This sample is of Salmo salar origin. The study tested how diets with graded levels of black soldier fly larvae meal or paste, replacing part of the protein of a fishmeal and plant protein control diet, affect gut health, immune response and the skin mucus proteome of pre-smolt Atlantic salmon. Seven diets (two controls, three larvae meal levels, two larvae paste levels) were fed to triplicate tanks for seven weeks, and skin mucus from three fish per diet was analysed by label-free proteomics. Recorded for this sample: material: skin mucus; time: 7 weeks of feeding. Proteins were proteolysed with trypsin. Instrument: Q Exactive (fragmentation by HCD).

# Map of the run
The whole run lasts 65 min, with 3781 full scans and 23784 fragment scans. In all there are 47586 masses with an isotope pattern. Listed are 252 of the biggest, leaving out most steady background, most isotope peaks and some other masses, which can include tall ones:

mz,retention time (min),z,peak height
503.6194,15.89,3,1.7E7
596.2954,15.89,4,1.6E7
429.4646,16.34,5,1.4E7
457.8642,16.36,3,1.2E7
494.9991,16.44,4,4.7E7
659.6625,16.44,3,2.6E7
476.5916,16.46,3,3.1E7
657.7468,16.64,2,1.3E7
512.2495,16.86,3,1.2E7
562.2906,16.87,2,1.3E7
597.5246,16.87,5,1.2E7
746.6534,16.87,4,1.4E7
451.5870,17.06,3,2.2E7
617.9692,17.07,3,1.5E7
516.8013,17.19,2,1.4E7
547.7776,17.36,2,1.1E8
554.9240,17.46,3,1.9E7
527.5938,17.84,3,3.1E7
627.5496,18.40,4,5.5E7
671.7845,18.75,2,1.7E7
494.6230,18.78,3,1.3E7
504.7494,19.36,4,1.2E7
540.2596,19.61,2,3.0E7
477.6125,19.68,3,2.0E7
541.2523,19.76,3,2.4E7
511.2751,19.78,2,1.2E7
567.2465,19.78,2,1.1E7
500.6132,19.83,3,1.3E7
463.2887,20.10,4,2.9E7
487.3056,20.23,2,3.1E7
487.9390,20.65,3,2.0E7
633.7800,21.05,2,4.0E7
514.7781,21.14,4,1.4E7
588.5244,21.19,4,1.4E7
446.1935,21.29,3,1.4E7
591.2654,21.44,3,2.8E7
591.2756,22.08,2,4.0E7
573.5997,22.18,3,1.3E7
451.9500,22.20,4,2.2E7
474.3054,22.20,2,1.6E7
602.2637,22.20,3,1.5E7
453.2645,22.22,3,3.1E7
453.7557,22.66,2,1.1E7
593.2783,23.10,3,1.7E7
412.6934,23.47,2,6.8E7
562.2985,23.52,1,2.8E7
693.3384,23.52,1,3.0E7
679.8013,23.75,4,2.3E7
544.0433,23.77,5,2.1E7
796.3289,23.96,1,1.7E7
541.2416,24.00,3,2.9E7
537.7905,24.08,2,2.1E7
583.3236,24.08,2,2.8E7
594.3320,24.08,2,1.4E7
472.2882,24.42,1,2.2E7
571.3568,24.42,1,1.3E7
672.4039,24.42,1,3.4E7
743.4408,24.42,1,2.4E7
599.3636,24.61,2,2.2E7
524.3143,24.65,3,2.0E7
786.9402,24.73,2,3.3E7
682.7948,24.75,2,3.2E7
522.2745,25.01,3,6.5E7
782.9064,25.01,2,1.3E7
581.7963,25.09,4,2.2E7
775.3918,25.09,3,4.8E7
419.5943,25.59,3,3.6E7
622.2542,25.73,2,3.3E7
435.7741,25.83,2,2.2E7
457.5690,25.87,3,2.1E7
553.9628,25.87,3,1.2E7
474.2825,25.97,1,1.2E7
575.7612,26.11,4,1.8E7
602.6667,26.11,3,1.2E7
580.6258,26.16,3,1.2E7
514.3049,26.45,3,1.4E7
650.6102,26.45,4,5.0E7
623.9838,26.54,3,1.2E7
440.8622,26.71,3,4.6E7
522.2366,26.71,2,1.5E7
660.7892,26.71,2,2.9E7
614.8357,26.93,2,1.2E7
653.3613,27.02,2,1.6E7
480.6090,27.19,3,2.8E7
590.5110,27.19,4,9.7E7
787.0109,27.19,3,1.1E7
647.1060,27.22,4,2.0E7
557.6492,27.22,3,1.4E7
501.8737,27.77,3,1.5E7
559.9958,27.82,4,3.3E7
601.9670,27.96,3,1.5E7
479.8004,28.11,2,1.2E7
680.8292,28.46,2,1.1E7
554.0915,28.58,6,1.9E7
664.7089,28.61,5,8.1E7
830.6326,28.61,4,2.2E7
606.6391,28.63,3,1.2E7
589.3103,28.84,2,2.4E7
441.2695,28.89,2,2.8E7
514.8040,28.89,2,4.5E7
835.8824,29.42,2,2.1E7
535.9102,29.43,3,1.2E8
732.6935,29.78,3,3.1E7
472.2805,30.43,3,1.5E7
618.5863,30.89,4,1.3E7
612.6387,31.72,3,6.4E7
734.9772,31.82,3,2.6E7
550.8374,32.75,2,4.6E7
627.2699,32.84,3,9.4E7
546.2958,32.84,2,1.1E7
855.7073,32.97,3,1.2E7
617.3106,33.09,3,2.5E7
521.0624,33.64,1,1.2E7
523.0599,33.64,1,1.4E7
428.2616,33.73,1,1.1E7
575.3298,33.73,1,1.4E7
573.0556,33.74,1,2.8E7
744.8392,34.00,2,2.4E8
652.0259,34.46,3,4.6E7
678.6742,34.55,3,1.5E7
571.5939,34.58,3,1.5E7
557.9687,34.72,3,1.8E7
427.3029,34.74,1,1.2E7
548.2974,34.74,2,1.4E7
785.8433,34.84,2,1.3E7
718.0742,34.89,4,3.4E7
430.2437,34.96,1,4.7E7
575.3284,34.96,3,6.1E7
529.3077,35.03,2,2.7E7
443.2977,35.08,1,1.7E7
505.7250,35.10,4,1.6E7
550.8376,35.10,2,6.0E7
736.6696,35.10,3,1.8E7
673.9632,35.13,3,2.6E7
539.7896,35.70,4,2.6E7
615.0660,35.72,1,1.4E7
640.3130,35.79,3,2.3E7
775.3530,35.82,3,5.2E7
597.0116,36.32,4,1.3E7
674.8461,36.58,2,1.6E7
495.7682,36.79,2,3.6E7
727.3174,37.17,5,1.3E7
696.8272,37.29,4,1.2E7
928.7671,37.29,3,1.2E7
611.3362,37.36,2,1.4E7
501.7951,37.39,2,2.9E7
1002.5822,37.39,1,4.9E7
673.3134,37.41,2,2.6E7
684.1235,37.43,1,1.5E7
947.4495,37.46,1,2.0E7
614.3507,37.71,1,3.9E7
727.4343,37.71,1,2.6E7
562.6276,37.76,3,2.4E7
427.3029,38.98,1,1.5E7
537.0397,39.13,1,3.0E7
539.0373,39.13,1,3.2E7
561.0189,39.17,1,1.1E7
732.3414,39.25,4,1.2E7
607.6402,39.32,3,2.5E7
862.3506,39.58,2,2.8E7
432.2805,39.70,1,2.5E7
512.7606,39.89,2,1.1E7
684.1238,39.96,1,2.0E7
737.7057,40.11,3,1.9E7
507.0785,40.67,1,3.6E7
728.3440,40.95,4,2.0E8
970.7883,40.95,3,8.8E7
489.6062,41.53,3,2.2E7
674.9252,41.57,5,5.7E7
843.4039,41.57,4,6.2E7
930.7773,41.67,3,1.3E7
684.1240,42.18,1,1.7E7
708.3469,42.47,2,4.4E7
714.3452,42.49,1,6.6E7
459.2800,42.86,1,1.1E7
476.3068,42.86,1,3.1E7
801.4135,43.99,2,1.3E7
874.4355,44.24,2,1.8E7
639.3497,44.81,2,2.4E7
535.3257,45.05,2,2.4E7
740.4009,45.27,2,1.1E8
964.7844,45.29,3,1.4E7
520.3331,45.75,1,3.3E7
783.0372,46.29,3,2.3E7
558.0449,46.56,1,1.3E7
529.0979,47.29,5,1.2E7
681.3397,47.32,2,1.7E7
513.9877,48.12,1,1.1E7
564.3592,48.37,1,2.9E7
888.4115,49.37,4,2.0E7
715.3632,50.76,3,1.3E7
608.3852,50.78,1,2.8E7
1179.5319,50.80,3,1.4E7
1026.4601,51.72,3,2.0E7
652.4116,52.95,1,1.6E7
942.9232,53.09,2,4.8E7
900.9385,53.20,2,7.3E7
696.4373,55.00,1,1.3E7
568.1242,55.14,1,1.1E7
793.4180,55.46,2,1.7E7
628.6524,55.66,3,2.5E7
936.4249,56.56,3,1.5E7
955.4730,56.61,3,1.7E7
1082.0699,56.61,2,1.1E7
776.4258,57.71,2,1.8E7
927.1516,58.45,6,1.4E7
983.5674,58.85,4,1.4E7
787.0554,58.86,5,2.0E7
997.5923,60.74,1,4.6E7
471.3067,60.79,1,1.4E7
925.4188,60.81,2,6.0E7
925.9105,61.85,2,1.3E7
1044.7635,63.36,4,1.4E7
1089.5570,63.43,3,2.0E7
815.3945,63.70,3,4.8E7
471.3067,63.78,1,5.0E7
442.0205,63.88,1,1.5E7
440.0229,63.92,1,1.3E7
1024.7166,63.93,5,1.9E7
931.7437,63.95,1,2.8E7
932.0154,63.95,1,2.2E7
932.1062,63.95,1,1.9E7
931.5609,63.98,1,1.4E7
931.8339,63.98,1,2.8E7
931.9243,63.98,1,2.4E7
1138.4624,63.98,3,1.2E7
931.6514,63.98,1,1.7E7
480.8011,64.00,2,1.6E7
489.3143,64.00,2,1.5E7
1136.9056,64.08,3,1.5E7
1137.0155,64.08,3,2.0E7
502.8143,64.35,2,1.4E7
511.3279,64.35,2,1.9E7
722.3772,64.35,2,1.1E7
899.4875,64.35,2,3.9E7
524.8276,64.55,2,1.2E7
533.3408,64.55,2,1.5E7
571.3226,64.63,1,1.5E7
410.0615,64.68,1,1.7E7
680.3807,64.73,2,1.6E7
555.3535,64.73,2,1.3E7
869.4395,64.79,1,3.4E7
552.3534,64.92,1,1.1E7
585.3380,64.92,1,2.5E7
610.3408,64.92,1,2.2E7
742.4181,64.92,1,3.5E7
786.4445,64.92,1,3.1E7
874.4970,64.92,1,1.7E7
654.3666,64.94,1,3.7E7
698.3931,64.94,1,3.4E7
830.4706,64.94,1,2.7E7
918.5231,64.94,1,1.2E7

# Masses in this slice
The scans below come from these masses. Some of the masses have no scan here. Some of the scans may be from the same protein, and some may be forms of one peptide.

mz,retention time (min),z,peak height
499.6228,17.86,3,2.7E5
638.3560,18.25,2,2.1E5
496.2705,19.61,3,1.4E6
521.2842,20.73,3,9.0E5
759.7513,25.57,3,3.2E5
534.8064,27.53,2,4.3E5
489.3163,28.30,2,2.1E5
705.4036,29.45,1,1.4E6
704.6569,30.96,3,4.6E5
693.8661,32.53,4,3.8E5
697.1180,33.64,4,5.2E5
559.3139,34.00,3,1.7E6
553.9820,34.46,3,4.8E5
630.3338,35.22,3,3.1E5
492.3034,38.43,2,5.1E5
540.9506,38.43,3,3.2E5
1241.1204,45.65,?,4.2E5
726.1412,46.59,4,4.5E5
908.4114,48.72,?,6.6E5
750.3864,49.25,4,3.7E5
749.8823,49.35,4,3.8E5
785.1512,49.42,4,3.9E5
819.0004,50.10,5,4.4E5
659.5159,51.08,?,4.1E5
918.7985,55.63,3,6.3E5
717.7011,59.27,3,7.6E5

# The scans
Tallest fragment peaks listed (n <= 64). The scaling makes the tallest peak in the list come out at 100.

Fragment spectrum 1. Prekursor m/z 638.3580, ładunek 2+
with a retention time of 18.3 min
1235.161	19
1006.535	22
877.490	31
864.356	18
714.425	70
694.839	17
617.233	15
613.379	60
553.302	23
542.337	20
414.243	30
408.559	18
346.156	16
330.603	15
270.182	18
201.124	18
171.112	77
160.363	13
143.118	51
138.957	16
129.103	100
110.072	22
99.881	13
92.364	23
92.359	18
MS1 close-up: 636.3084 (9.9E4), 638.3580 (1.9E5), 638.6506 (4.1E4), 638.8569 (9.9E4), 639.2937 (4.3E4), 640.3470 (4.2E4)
Identified fragments: a2 at 143.118, b2 at 171.112, b3 at 270.182, y4 at 414.243, y5 at 542.337, y10^2 at 553.302, y6 at 613.379, y7 at 714.425, y8 at 877.490, y9 at 1006.535
Possible peptides:
1. GIVEYTAKPAAR | 0.99
From: Non-POU domain-containing octamer-binding protein isoform X1 (LOC106603296, A0A1S3RKA5)

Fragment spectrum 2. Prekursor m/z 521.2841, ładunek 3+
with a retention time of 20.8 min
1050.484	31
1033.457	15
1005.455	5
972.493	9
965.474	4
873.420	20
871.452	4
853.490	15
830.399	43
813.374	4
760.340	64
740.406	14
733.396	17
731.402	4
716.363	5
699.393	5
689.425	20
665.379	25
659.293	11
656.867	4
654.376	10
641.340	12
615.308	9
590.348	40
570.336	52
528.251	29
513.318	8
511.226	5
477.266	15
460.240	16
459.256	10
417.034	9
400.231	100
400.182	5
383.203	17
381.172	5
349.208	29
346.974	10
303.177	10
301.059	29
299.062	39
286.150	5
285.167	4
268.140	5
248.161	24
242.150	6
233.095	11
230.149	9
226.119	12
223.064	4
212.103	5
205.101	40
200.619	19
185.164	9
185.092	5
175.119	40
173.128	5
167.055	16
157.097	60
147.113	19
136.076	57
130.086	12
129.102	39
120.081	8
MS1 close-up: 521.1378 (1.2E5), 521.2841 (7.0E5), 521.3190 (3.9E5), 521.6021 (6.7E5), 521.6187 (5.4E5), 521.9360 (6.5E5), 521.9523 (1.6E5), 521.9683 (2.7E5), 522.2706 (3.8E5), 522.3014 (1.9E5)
Identified fragments: y1-H2O at 129.102, y1-NH3 at 130.086, y1 at 147.113, a2 at 205.101, y2-H2O at 230.149, b2 at 233.095, y2 at 248.161, y3 at 349.208, y4-H2O at 459.256, y4-NH3 at 460.240, y4 at 477.266, int(QRQD) at 528.251, y5 at 590.348, y11-NH3^2 at 656.867, y11^2 at 665.379, y6 at 689.425, b6 at 760.340, b7 at 873.420, b8 at 972.493
Possible peptides:
1. TMQRQDLVIQTTK | 0.99
From: Serine protease FAM111A isoform X2 (LOC106591898, A0ABM3EAC0)
Looks chimeric with: LTRDETNYGIPQR [z=3] - y1 at 175.119, y2 at 303.177, y3 at 400.231, y4 at 513.318, y5 at 570.336, b5 at 615.308, b6 at 716.363, y6 at 733.396, b7 at 830.399, b9 at 1050.484

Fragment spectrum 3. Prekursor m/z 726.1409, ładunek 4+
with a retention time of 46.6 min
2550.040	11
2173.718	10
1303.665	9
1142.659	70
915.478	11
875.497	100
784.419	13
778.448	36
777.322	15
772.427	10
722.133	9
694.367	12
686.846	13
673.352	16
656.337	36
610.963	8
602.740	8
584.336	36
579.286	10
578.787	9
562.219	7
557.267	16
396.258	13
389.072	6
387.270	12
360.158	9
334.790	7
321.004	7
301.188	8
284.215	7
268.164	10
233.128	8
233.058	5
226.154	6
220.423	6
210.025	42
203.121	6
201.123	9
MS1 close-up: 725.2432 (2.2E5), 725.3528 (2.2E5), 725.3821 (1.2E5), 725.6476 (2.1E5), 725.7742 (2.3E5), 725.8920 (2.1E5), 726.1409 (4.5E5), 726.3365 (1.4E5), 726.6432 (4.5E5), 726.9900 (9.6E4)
Identified fragments: int(KP) at 226.154, int(PGL) at 268.164, int(DML) at 360.158, y3 at 387.270, int(KPGL) at 396.258, b5 at 557.267, b11^2 at 578.787, b11^2 M+1 at 579.286, b6 at 656.337, y6 at 778.448, y7 at 875.497, y10 at 1142.659
Possible peptides:
1. AVDRDVKEGADMLMVKPGLPYLDIVR as its M+1 isotope | 0.90
From: Delta-aminolevulinic acid dehydratase (HEM2, B5X889)

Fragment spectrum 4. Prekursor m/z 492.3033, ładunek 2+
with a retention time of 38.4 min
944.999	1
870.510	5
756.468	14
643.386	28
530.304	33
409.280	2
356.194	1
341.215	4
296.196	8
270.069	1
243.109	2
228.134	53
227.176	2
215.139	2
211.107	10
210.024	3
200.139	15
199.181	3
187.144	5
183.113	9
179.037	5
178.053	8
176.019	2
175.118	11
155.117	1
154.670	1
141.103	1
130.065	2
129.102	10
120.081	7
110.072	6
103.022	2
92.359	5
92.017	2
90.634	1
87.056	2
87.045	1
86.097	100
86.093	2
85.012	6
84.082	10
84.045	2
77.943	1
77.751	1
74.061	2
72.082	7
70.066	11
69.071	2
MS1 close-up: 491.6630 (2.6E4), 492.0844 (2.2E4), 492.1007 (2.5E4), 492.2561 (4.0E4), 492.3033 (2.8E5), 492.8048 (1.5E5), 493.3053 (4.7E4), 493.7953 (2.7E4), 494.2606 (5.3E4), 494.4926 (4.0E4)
Identified fragments: immonium L/I at 86.097, immonium N at 87.056, y1 at 175.118, int(IL-CO) at 199.181, a2 at 200.139, b2-NH3 at 211.107, int(IL) at 227.176, b2 at 228.134, int(GAN) at 243.109, b3 at 341.215, int(LGAN) at 356.194, y5 at 530.304, y6 at 643.386, y7 at 756.468, y8 at 870.510
Possible peptides:
1. INILGANLR | 0.99
From: a variant or close relative of Transitional endoplasmic reticulum ATPase (LOC106585012, A0A1S3PEV6)

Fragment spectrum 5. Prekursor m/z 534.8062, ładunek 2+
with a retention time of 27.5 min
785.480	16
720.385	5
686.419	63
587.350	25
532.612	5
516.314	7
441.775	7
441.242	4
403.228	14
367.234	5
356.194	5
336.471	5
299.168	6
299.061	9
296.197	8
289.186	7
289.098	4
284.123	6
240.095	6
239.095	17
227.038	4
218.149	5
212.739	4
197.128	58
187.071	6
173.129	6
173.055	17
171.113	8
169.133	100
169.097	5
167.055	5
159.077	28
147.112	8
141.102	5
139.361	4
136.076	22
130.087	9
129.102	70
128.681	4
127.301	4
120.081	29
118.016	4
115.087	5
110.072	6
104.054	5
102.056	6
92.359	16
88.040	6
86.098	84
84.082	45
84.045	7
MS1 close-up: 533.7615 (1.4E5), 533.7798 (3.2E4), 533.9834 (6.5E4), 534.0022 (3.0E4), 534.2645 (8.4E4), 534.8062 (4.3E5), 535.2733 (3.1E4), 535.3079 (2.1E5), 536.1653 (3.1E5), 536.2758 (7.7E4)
Identified fragments: immonium K-NH3 at 84.082, immonium L/I at 86.098, a1 at 88.040, y1-H2O at 129.102, y1-NH3 at 130.087, y1 at 147.112, a2 at 159.077, b2 at 187.071, y2 at 218.149, b3 at 284.123, y3 at 289.186, int(PVV) at 296.197, int(AIN) at 299.168, int(APVV) at 367.234, y4 at 403.228, y9^2 at 441.775, y5 at 516.314, y6 at 587.350, y7 at 686.419, y8 at 785.480
Possible peptides:
1. DAPVVAINAAK | 0.99
From: N-acylneuraminate cytidylyltransferase-like (LOC106597441, A0AC58VHU2)

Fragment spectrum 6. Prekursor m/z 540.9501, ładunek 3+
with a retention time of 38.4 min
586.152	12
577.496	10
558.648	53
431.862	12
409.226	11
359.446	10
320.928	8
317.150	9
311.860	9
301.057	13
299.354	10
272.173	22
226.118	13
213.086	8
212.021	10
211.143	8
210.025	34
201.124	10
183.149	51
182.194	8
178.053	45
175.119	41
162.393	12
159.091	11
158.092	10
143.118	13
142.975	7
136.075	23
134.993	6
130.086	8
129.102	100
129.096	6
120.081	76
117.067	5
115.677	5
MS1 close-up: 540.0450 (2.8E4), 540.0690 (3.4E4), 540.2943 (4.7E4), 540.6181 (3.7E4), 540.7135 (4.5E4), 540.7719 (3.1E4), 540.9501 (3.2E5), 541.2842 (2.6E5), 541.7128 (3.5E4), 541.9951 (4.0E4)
Identified fragments: -
Possible peptides: no confident match

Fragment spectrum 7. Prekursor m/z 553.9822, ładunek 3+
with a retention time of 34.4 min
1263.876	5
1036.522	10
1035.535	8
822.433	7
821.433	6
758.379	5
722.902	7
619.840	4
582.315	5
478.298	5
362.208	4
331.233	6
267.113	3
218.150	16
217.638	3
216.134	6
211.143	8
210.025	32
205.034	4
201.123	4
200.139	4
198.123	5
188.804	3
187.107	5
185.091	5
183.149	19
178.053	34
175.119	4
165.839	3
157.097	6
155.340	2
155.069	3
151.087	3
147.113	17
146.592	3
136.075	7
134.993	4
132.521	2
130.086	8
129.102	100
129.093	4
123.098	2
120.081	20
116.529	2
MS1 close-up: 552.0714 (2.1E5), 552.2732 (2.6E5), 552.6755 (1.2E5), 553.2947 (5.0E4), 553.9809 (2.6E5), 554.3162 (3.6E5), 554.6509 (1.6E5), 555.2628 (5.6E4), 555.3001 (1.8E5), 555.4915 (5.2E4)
Identified fragments: immonium F at 120.081, y1-H2O at 129.102, y1-NH3 at 130.086, y1 at 147.113, b3^2 at 157.097, b2-H2O at 198.123, y2-H2O at 200.139, y2-NH3 at 201.123, b2 at 216.134, y2 at 218.150, y3 at 331.233, b7-NH3^2 at 362.208, y4 at 478.298, y10^2 at 582.315, y13^2 at 722.902, y7 at 821.433, y9 at 1035.535
Possible peptides:
1. KSPIAKDVDLDFLAK | 0.99
From: a variant or close relative of Transitional endoplasmic reticulum ATPase (LOC106585012, A0A1S3PEV6)

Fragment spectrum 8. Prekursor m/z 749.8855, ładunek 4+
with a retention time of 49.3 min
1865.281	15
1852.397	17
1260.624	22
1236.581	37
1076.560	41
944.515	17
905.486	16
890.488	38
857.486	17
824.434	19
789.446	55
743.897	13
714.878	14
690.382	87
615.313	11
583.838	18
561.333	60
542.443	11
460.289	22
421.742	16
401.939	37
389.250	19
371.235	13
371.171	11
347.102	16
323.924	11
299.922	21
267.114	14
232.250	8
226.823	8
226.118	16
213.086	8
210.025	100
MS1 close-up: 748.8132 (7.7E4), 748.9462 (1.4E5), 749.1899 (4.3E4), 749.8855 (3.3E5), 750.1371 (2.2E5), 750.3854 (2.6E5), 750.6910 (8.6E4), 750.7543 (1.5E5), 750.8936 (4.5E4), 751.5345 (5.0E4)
Identified fragments: b2-NH3 at 226.118, int(C[+57.0215]GE) at 347.102, b3 at 371.235, y3 at 389.250, y4 at 460.289, y5 at 561.333, y6 at 690.382, y7 at 789.446, b14^2 at 824.434, b7 at 857.486, y8 at 890.488, b8 at 944.515, y10 at 1076.560, y11 at 1236.581, b22-NH3^2 at 1260.624
Possible peptides:
1. NKKLEPFSPLC[+57.0215]IYGIC[+57.0215]GETVETALTR | 0.90
From: Serine protease FAM111A isoform X2 (LOC106591898, A0ABM3EAC0)

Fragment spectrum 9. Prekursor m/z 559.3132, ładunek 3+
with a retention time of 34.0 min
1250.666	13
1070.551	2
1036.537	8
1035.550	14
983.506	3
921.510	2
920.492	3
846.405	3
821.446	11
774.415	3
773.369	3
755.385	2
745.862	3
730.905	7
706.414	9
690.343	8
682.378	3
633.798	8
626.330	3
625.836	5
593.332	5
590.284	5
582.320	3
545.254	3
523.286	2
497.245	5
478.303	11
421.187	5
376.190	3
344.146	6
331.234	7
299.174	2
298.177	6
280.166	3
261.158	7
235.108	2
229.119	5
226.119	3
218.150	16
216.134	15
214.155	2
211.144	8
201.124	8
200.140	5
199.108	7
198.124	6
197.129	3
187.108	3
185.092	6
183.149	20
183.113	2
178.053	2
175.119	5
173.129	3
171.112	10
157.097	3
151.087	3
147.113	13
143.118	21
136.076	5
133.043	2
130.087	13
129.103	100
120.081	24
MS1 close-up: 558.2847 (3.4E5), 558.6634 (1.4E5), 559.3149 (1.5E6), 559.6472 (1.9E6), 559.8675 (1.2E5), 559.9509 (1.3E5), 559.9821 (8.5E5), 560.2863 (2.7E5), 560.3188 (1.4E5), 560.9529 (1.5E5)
Identified fragments: immonium F at 120.081, y1-H2O at 129.103, y1-NH3 at 130.087, y1 at 147.113, b3^2 at 157.097, b2-H2O at 198.124, b2-NH3 at 199.108, y2-H2O at 200.140, y2-NH3 at 201.124, b2 at 216.134, y2 at 218.150, int(SPI-H2O) at 280.166, int(SPI) at 298.177, y3 at 331.234, int(DLD) at 344.146, int(LDF) at 376.190, y4 at 478.303, y10^2 at 582.320, y5 at 593.332, y11^2 at 625.836, y12^2 at 682.378, y6 at 706.414, y13^2 at 730.905, y14^2 at 774.415, y7 at 821.446, y11 at 1250.666
Possible peptides:
1. KSPISKDVDLDFLAK | 0.99
From: Transitional endoplasmic reticulum ATPase (LOC106585012, A0A1S3PEV6)

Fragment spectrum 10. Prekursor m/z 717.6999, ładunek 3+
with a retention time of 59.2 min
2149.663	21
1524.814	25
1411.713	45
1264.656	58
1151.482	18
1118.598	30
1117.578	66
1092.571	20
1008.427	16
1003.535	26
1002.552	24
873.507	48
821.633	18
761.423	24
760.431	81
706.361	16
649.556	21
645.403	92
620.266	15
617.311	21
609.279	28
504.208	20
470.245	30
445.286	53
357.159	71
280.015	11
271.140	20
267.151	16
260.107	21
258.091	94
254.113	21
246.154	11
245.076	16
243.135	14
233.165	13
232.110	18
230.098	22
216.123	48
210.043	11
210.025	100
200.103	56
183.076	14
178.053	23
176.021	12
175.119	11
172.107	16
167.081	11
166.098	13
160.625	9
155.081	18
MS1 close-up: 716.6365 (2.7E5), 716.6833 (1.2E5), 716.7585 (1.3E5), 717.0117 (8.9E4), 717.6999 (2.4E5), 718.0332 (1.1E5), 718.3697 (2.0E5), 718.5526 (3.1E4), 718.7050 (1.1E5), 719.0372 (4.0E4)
Identified fragments: a2 at 172.107, y1 at 175.119, b2-NH3 at 183.076, b2 at 200.103, int(C[+57.0215]V-CO) at 232.110, int(EL) at 243.135, int(DE) at 245.076, y2 at 246.154, b3-NH3 at 254.113, int(PC[+57.0215]) at 258.091, int(C[+57.0215]V) at 260.107, b3 at 271.140, int(PC[+57.0215]V) at 357.159, y4 at 445.286, int(PC[+57.0215]VL) at 470.245, b6-H2O at 609.279, int(PC[+57.0215]VLF) at 617.311, y6 at 645.403, y12^2 at 706.361, y7 at 760.431, y8 at 873.507, y9 at 1002.552, y10 at 1117.578, y11 at 1264.656, y12 at 1411.713, y13 at 1524.814
Possible peptides:
1. QAAPC[+57.0215]VLFFDELDSIAKAR | 0.99
From: Transitional endoplasmic reticulum ATPase (LOC106585012, A0A1S3PEV6)

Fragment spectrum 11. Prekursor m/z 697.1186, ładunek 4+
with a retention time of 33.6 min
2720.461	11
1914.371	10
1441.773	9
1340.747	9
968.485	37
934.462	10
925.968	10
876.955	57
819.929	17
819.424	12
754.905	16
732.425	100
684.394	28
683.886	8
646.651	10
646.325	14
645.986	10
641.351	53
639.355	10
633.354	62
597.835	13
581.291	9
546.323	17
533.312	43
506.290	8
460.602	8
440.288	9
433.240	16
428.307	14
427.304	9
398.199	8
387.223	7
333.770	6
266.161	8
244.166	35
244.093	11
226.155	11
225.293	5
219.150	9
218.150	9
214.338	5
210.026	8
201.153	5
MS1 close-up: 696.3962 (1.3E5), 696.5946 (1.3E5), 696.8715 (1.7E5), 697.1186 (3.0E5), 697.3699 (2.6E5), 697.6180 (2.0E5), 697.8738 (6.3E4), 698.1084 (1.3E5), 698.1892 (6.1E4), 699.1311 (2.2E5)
Identified fragments: y2 at 218.150, int(NE) at 244.093, int(VSLS) at 387.223, y4 at 433.240, b9^2 at 533.312, y5 at 546.323, b10^2 at 597.835, y6 at 633.354, b11^2 at 641.351, y7 at 732.425, b13^2 at 754.905, b14^2 at 819.424, b14^2 M+1 at 819.929, b15^2 at 876.955, b17-H2O^2 at 968.485
Possible peptides:
1. TRPNRLIVDESINEDNSVVSLSQAK as its M+1 isotope | 0.85
2. TRPNRLIVDESINEDN[+0.9840]SVVSLSQAK | 0.05
A deamidated peptide is hard to tell from a heavier isotope of the unmodified one.
From: Transitional endoplasmic reticulum ATPase (LOC106585012, A0A1S3PEV6)

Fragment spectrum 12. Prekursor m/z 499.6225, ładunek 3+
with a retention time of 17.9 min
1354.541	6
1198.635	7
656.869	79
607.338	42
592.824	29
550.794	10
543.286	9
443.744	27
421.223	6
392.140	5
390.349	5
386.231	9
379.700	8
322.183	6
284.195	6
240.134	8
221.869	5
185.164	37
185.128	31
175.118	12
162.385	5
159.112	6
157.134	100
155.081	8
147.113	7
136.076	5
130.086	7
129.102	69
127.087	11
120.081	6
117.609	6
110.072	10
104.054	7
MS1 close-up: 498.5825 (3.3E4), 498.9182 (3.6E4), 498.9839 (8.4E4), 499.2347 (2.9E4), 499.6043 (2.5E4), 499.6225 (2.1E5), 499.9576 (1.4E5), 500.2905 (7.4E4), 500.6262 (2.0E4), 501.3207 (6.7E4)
Identified fragments: y1-H2O at 129.102, y1-NH3 at 130.086, y1 at 147.113, a2 at 157.134, b2 at 185.128, b3 at 284.195, y7^2 at 386.231, y8^2 at 443.744, y10^2 at 550.794, y11^2 at 607.338, y12^2 at 656.869
Possible peptides:
1. AIVIVDDRGRPTGK | 0.90
From: Non-POU domain-containing octamer-binding protein isoform X1 (LOC106603296, A0A1S3RKA5)

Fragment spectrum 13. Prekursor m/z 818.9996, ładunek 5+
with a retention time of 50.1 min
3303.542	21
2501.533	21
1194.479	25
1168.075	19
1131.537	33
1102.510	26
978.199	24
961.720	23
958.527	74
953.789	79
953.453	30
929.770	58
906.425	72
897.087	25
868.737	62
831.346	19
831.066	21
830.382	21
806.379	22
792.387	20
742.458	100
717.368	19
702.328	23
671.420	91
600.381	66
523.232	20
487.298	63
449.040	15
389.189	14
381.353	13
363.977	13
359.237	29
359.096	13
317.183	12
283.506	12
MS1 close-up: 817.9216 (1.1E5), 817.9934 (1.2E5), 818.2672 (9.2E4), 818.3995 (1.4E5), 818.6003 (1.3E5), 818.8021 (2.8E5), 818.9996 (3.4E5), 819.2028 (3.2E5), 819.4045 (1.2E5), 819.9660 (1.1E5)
Identified fragments: y3 at 359.237, y4 at 487.298, b9^2 at 523.232, y5 at 600.381, y6 at 671.420, y7 at 742.458, b22^3 at 806.379, b16-NH3^2 at 906.425, b26^3 at 929.770, b27^3 at 953.453, b27^3 M+1 at 953.789, y9 at 958.527
Possible peptides:
1. NMKLNDDVDLEQVANETHGHVGADLAALC[+57.0215]SEAALQAIR as its M+2 isotope | 0.45
2. NMKLNDDVDLEQVAN[+0.9840]ETHGHVGADLAALC[+57.0215]SEAALQAIR as its M+1 isotope | 0.30
3. NMKLNDDVDLEQ[+0.9840]VANETHGHVGADLAALC[+57.0215]SEAALQAIR as its M+1 isotope | 0.05
4. N[+0.9840]MKLNDDVDLEQVANETHGHVGADLAALC[+57.0215]SEAALQAIR as its M+1 isotope | 0.05
A deamidated peptide is hard to tell from a heavier isotope of the unmodified one.
From: Transitional endoplasmic reticulum ATPase (LOC106585012, A0A1S3PEV6)

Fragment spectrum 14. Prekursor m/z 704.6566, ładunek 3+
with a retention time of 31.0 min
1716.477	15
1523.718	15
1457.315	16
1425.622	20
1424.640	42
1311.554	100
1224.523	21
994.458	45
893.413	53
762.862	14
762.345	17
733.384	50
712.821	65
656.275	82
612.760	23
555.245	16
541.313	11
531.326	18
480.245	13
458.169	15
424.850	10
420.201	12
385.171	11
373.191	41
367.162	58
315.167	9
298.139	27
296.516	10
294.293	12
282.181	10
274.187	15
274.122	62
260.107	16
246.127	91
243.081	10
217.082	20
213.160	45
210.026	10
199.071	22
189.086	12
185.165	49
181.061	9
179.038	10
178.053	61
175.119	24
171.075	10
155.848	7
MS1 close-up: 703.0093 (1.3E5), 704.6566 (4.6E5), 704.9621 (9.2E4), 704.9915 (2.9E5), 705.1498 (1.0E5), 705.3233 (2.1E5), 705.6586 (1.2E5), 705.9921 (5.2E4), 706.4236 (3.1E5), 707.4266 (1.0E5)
Identified fragments: y1 at 175.119, int(IV-CO) at 185.165, a2 at 189.086, b2-H2O at 199.071, int(IV) at 213.160, b2 at 217.082, int(C[+57.0215]I-CO) at 246.127, int(VC[+57.0215]) at 260.107, int(C[+57.0215]I) at 274.122, y2 at 274.187, b3-H2O at 298.139, y5-NH3^2 at 315.167, int(VC[+57.0215]I) at 373.191, b4-H2O at 458.169, y4 at 531.326, y9^2 at 555.245, y10^2 at 612.760, y11^2 at 656.275, y12^2 at 712.821, y6 at 733.384, y13^2 at 762.345, y7 at 893.413, y8 at 994.458, y10 at 1224.523, y11 at 1311.554, y12 at 1424.640, y13 at 1523.718
Possible peptides:
1. ESVC[+57.0215]IVLSDDTC[+57.0215]SDEKVR | 0.99
From: Transitional endoplasmic reticulum ATPase (LOC106585012, A0A1S3PEV6)

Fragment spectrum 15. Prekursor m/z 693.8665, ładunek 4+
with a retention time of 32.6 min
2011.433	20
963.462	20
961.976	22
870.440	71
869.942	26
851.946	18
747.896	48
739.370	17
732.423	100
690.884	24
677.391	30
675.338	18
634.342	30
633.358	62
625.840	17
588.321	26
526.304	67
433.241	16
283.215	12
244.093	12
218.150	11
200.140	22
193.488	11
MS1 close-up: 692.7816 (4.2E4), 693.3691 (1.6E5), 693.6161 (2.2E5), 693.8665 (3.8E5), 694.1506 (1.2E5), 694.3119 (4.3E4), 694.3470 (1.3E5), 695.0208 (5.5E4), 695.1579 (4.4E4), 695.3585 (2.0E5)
Identified fragments: y2-H2O at 200.140, y2 at 218.150, int(NE) at 244.093, y4 at 433.241, b9^2 at 526.304, y6 at 633.358, b11^2 at 634.342, b12^2 at 690.884, y7 at 732.423, b15^2 at 869.942, b15^2 M+1 at 870.440
Possible peptides:
1. TRPNRLVVDESLNEDNSVVSLSQAK as its M+2 isotope | 0.90
From: a variant or close relative of Transitional endoplasmic reticulum ATPase (LOC106585012, A0A1S3PEV6)

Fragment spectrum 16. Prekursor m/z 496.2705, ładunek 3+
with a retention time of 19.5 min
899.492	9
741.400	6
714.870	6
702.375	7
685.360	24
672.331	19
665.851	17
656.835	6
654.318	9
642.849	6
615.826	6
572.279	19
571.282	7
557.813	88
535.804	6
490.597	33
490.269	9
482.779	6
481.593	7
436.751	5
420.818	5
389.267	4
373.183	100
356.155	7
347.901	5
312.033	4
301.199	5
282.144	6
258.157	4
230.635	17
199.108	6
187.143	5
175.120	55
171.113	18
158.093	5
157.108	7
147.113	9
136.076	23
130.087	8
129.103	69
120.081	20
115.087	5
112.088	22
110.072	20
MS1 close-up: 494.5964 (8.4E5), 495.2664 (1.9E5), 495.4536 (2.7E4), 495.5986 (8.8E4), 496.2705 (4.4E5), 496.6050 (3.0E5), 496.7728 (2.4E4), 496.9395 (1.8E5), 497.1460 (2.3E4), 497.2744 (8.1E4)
Identified fragments: immonium R-NH3 at 112.088, y1-H2O at 157.108, y1-NH3 at 158.093, int(PT-CO) at 171.113, y1 at 175.120, int(PT) at 199.108, y3^2 at 230.635, b2 at 258.157, b3-NH3 at 356.155, b3 at 373.183, parent-H2O^3 at 490.269, parent-NH3^3 at 490.597, y9^2 at 557.813, b5 at 571.282, y4-NH3 at 572.279, b6-H2O at 654.318, y11^2 at 665.851, b6 at 672.331, y5-NH3 at 685.360, y7-NH3 at 899.492
Possible peptides:
1. RTDPTTIIERER | 0.99
From: Serine protease FAM111A isoform X2 (LOC106591898, A0ABM3EAC0)

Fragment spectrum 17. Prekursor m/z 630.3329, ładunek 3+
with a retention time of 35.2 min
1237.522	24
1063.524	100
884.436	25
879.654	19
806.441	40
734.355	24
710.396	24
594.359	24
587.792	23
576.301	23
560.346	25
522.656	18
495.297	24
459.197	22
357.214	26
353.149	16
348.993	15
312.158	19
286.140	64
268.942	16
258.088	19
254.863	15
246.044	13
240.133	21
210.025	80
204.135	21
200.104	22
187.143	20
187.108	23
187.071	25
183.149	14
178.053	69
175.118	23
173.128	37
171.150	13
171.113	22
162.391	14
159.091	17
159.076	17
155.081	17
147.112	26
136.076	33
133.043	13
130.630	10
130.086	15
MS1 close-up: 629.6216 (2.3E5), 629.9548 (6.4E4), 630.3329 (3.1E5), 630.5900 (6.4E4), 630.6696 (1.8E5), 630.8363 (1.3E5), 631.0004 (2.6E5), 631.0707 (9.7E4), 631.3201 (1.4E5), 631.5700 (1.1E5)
Identified fragments: y1-NH3 at 130.086, immonium C(cam) at 133.043, immonium Y at 136.076, y1 at 147.112, b2 at 171.113, y2-NH3 at 187.108, y2 at 204.135, b3 at 286.140, int(PDV) at 312.158, y4 at 495.297, y5 at 594.359, y7 at 806.441, y9 at 1063.524
Possible peptides:
1. LGDVISIQPC[+57.0215]PDVKYGK | 0.99
From: Transitional endoplasmic reticulum ATPase (LOC106585012, A0A1S3PEV6)

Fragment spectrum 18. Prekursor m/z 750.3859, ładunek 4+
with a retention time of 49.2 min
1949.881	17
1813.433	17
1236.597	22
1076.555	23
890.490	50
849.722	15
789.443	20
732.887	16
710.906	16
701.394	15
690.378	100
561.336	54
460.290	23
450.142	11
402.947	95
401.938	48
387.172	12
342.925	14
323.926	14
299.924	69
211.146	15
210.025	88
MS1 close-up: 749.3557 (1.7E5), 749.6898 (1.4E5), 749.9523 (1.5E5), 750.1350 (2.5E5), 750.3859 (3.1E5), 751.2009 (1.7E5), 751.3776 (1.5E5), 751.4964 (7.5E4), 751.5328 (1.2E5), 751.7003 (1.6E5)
Identified fragments: y4 at 460.290, y5 at 561.336, y6 at 690.378, y7 at 789.443, y8 at 890.490, y10 at 1076.555, y11 at 1236.597
Possible peptides:
1. NKKLEPFSPLC[+57.0215]IYGIC[+57.0215]GETVETALTR as its M+2 isotope | 0.85
From: Serine protease FAM111A isoform X2 (LOC106591898, A0ABM3EAC0)

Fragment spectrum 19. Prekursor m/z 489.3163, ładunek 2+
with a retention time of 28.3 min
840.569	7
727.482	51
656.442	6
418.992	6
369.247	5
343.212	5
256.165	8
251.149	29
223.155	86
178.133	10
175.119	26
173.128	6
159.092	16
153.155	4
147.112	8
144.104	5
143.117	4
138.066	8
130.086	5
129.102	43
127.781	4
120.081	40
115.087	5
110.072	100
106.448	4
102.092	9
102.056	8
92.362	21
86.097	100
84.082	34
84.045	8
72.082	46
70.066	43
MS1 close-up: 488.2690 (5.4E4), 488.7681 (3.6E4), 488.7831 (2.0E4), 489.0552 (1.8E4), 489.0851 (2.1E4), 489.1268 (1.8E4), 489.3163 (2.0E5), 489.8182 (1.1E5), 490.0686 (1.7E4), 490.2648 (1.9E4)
Identified fragments: immonium L/I at 86.097, immonium H at 110.072, y1 at 175.119, a2 at 223.155, b2 at 251.149, int(IAA) at 256.165, int(IAAL) at 369.247, y6 at 656.442, y7 at 727.482, y8 at 840.569
Possible peptides:
1. HIAALILAR | 0.99
From: N-acylneuraminate cytidylyltransferase-like (LOC106597441, A0AC58VHU2)

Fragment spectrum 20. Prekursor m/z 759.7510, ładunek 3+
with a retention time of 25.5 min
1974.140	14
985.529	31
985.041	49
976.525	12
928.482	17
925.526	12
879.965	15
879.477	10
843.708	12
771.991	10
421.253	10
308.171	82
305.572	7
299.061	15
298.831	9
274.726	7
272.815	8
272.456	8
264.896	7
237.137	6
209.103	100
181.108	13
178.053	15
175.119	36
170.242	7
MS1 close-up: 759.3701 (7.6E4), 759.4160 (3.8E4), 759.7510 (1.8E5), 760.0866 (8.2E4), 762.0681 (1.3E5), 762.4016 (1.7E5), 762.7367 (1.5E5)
Identified fragments: y1 at 175.119, a2 at 181.108, b2 at 209.103, b3 at 308.171, b4 at 421.253, y18-NH3^2 at 976.525, y18^2 at 985.041
Possible peptides:
1. AHVIVMAATNRPNSIDAALRR as its M+1 isotope | 0.60
From: Transitional endoplasmic reticulum ATPase (LOC106585012, A0A1S3PEV6), if the peptide is right

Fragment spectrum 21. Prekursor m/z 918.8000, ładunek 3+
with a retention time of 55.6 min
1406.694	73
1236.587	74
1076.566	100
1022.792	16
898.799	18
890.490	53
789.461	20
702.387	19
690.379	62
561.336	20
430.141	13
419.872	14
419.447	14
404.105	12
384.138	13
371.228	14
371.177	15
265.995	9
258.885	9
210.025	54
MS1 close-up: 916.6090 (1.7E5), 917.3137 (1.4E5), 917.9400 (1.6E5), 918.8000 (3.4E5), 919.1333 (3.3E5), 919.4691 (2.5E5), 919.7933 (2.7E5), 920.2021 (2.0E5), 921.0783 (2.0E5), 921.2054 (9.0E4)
Against scan 8, this peptide measures about 242.13 Da lighter. The peaks in common include that scan's y5, y6, y8, y10 and y11. Moved by the same mass: that scan's b8 to 702.387 (b6 here).
Identified fragments: int(PLC[+57.0215]) at 371.177, b3 at 371.228, y5 at 561.336, y6 at 690.379, b6 at 702.387, y8 at 890.490, y10 at 1076.566, y11 at 1236.587, y13 at 1406.694
Possible peptides:
1. KLEPFSPLC[+57.0215]IYGIC[+57.0215]GETVETALTR | 0.90
From: Serine protease FAM111A isoform X2 (LOC106591898, A0ABM3EAC0)

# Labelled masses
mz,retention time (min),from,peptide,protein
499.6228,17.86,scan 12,AIVIVDDRGRPTGK,Non-POU domain-containing octamer-binding protein isoform X1 (A0A1S3RKA5)
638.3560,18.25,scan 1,GIVEYTAKPAAR,Non-POU domain-containing octamer-binding protein isoform X1 (A0A1S3RKA5)
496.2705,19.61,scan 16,RTDPTTIIERER,Serine protease FAM111A isoform X2 (A0ABM3EAC0)
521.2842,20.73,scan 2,TMQRQDLVIQTTK,Serine protease FAM111A isoform X2 (A0ABM3EAC0)
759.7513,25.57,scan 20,AHVIVMAATNRPNSIDAALRR as its M+1 isotope (uncertain),"Transitional endoplasmic reticulum ATPase (A0A1S3PEV6), if the peptide is right"
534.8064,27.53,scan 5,DAPVVAINAAK,N-acylneuraminate cytidylyltransferase-like (A0AC58VHU2)
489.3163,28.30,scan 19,HIAALILAR,N-acylneuraminate cytidylyltransferase-like (A0AC58VHU2)
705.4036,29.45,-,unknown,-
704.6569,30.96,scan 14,ESVC[+57.0215]IVLSDDTC[+57.0215]SDEKVR,Transitional endoplasmic reticulum ATPase (A0A1S3PEV6)
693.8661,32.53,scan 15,TRPNRLVVDESLNEDNSVVSLSQAK as its M+2 isotope,a variant or close relative of Transitional endoplasmic reticulum ATPase (A0A1S3PEV6)
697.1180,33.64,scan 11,TRPNRLIVDESINEDNSVVSLSQAK as its M+1 isotope,Transitional endoplasmic reticulum ATPase (A0A1S3PEV6)
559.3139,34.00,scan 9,KSPISKDVDLDFLAK,Transitional endoplasmic reticulum ATPase (A0A1S3PEV6)
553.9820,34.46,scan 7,KSPIAKDVDLDFLAK,a variant or close relative of Transitional endoplasmic reticulum ATPase (A0A1S3PEV6)
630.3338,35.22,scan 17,LGDVISIQPC[+57.0215]PDVKYGK,Transitional endoplasmic reticulum ATPase (A0A1S3PEV6)
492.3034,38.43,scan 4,INILGANLR,a variant or close relative of Transitional endoplasmic reticulum ATPase (A0A1S3PEV6)
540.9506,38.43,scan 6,unknown,-
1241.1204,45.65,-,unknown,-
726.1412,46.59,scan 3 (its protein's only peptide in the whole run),AVDRDVKEGADMLMVKPGLPYLDIVR as its M+1 isotope,HEM2 (rests on one peptide)
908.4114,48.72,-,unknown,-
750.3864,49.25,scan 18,NKKLEPFSPLC[+57.0215]IYGIC[+57.0215]GETVETALTR as its M+2 isotope,Serine protease FAM111A isoform X2 (A0ABM3EAC0)
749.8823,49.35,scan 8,NKKLEPFSPLC[+57.0215]IYGIC[+57.0215]GETVETALTR,Serine protease FAM111A isoform X2 (A0ABM3EAC0)
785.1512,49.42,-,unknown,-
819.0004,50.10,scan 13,NMKLNDDVDLEQVANETHGHVGADLAALC[+57.0215]SEAALQAIR as its M+2 isotope (uncertain),Transitional endoplasmic reticulum ATPase (A0A1S3PEV6)
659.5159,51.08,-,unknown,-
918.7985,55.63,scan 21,KLEPFSPLC[+57.0215]IYGIC[+57.0215]GETVETALTR,Serine protease FAM111A isoform X2 (A0ABM3EAC0)
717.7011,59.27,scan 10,QAAPC[+57.0215]VLFFDELDSIAKAR,Transitional endoplasmic reticulum ATPase (A0A1S3PEV6)

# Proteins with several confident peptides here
- Scans 1 and 12: 2 peptides of Non-POU domain-containing octamer-binding protein isoform X1 (LOC106603296, A0A1S3RKA5). These scans cover residues 189-214 of its 468 residues.
- Scans 2, 8, 16, 18 and 21: 4 peptides of Serine protease FAM111A isoform X2 (LOC106591898, A0ABM3EAC0). These scans cover residues 92-104, 171-196 and 482-493 of its 693 residues.
- Scans 4, 7, 9, 10, 11, 13, 14, 15 and 17: 9 peptides of Transitional endoplasmic reticulum ATPase (LOC106585012, A0A1S3PEV6) or of its close relatives. Scan 20 may belong here too.
- Scans 5 and 19: 2 peptides of N-acylneuraminate cytidylyltransferase-like (LOC106597441, A0AC58VHU2). These scans cover residues 31-39 and 382-392 of its 432 residues.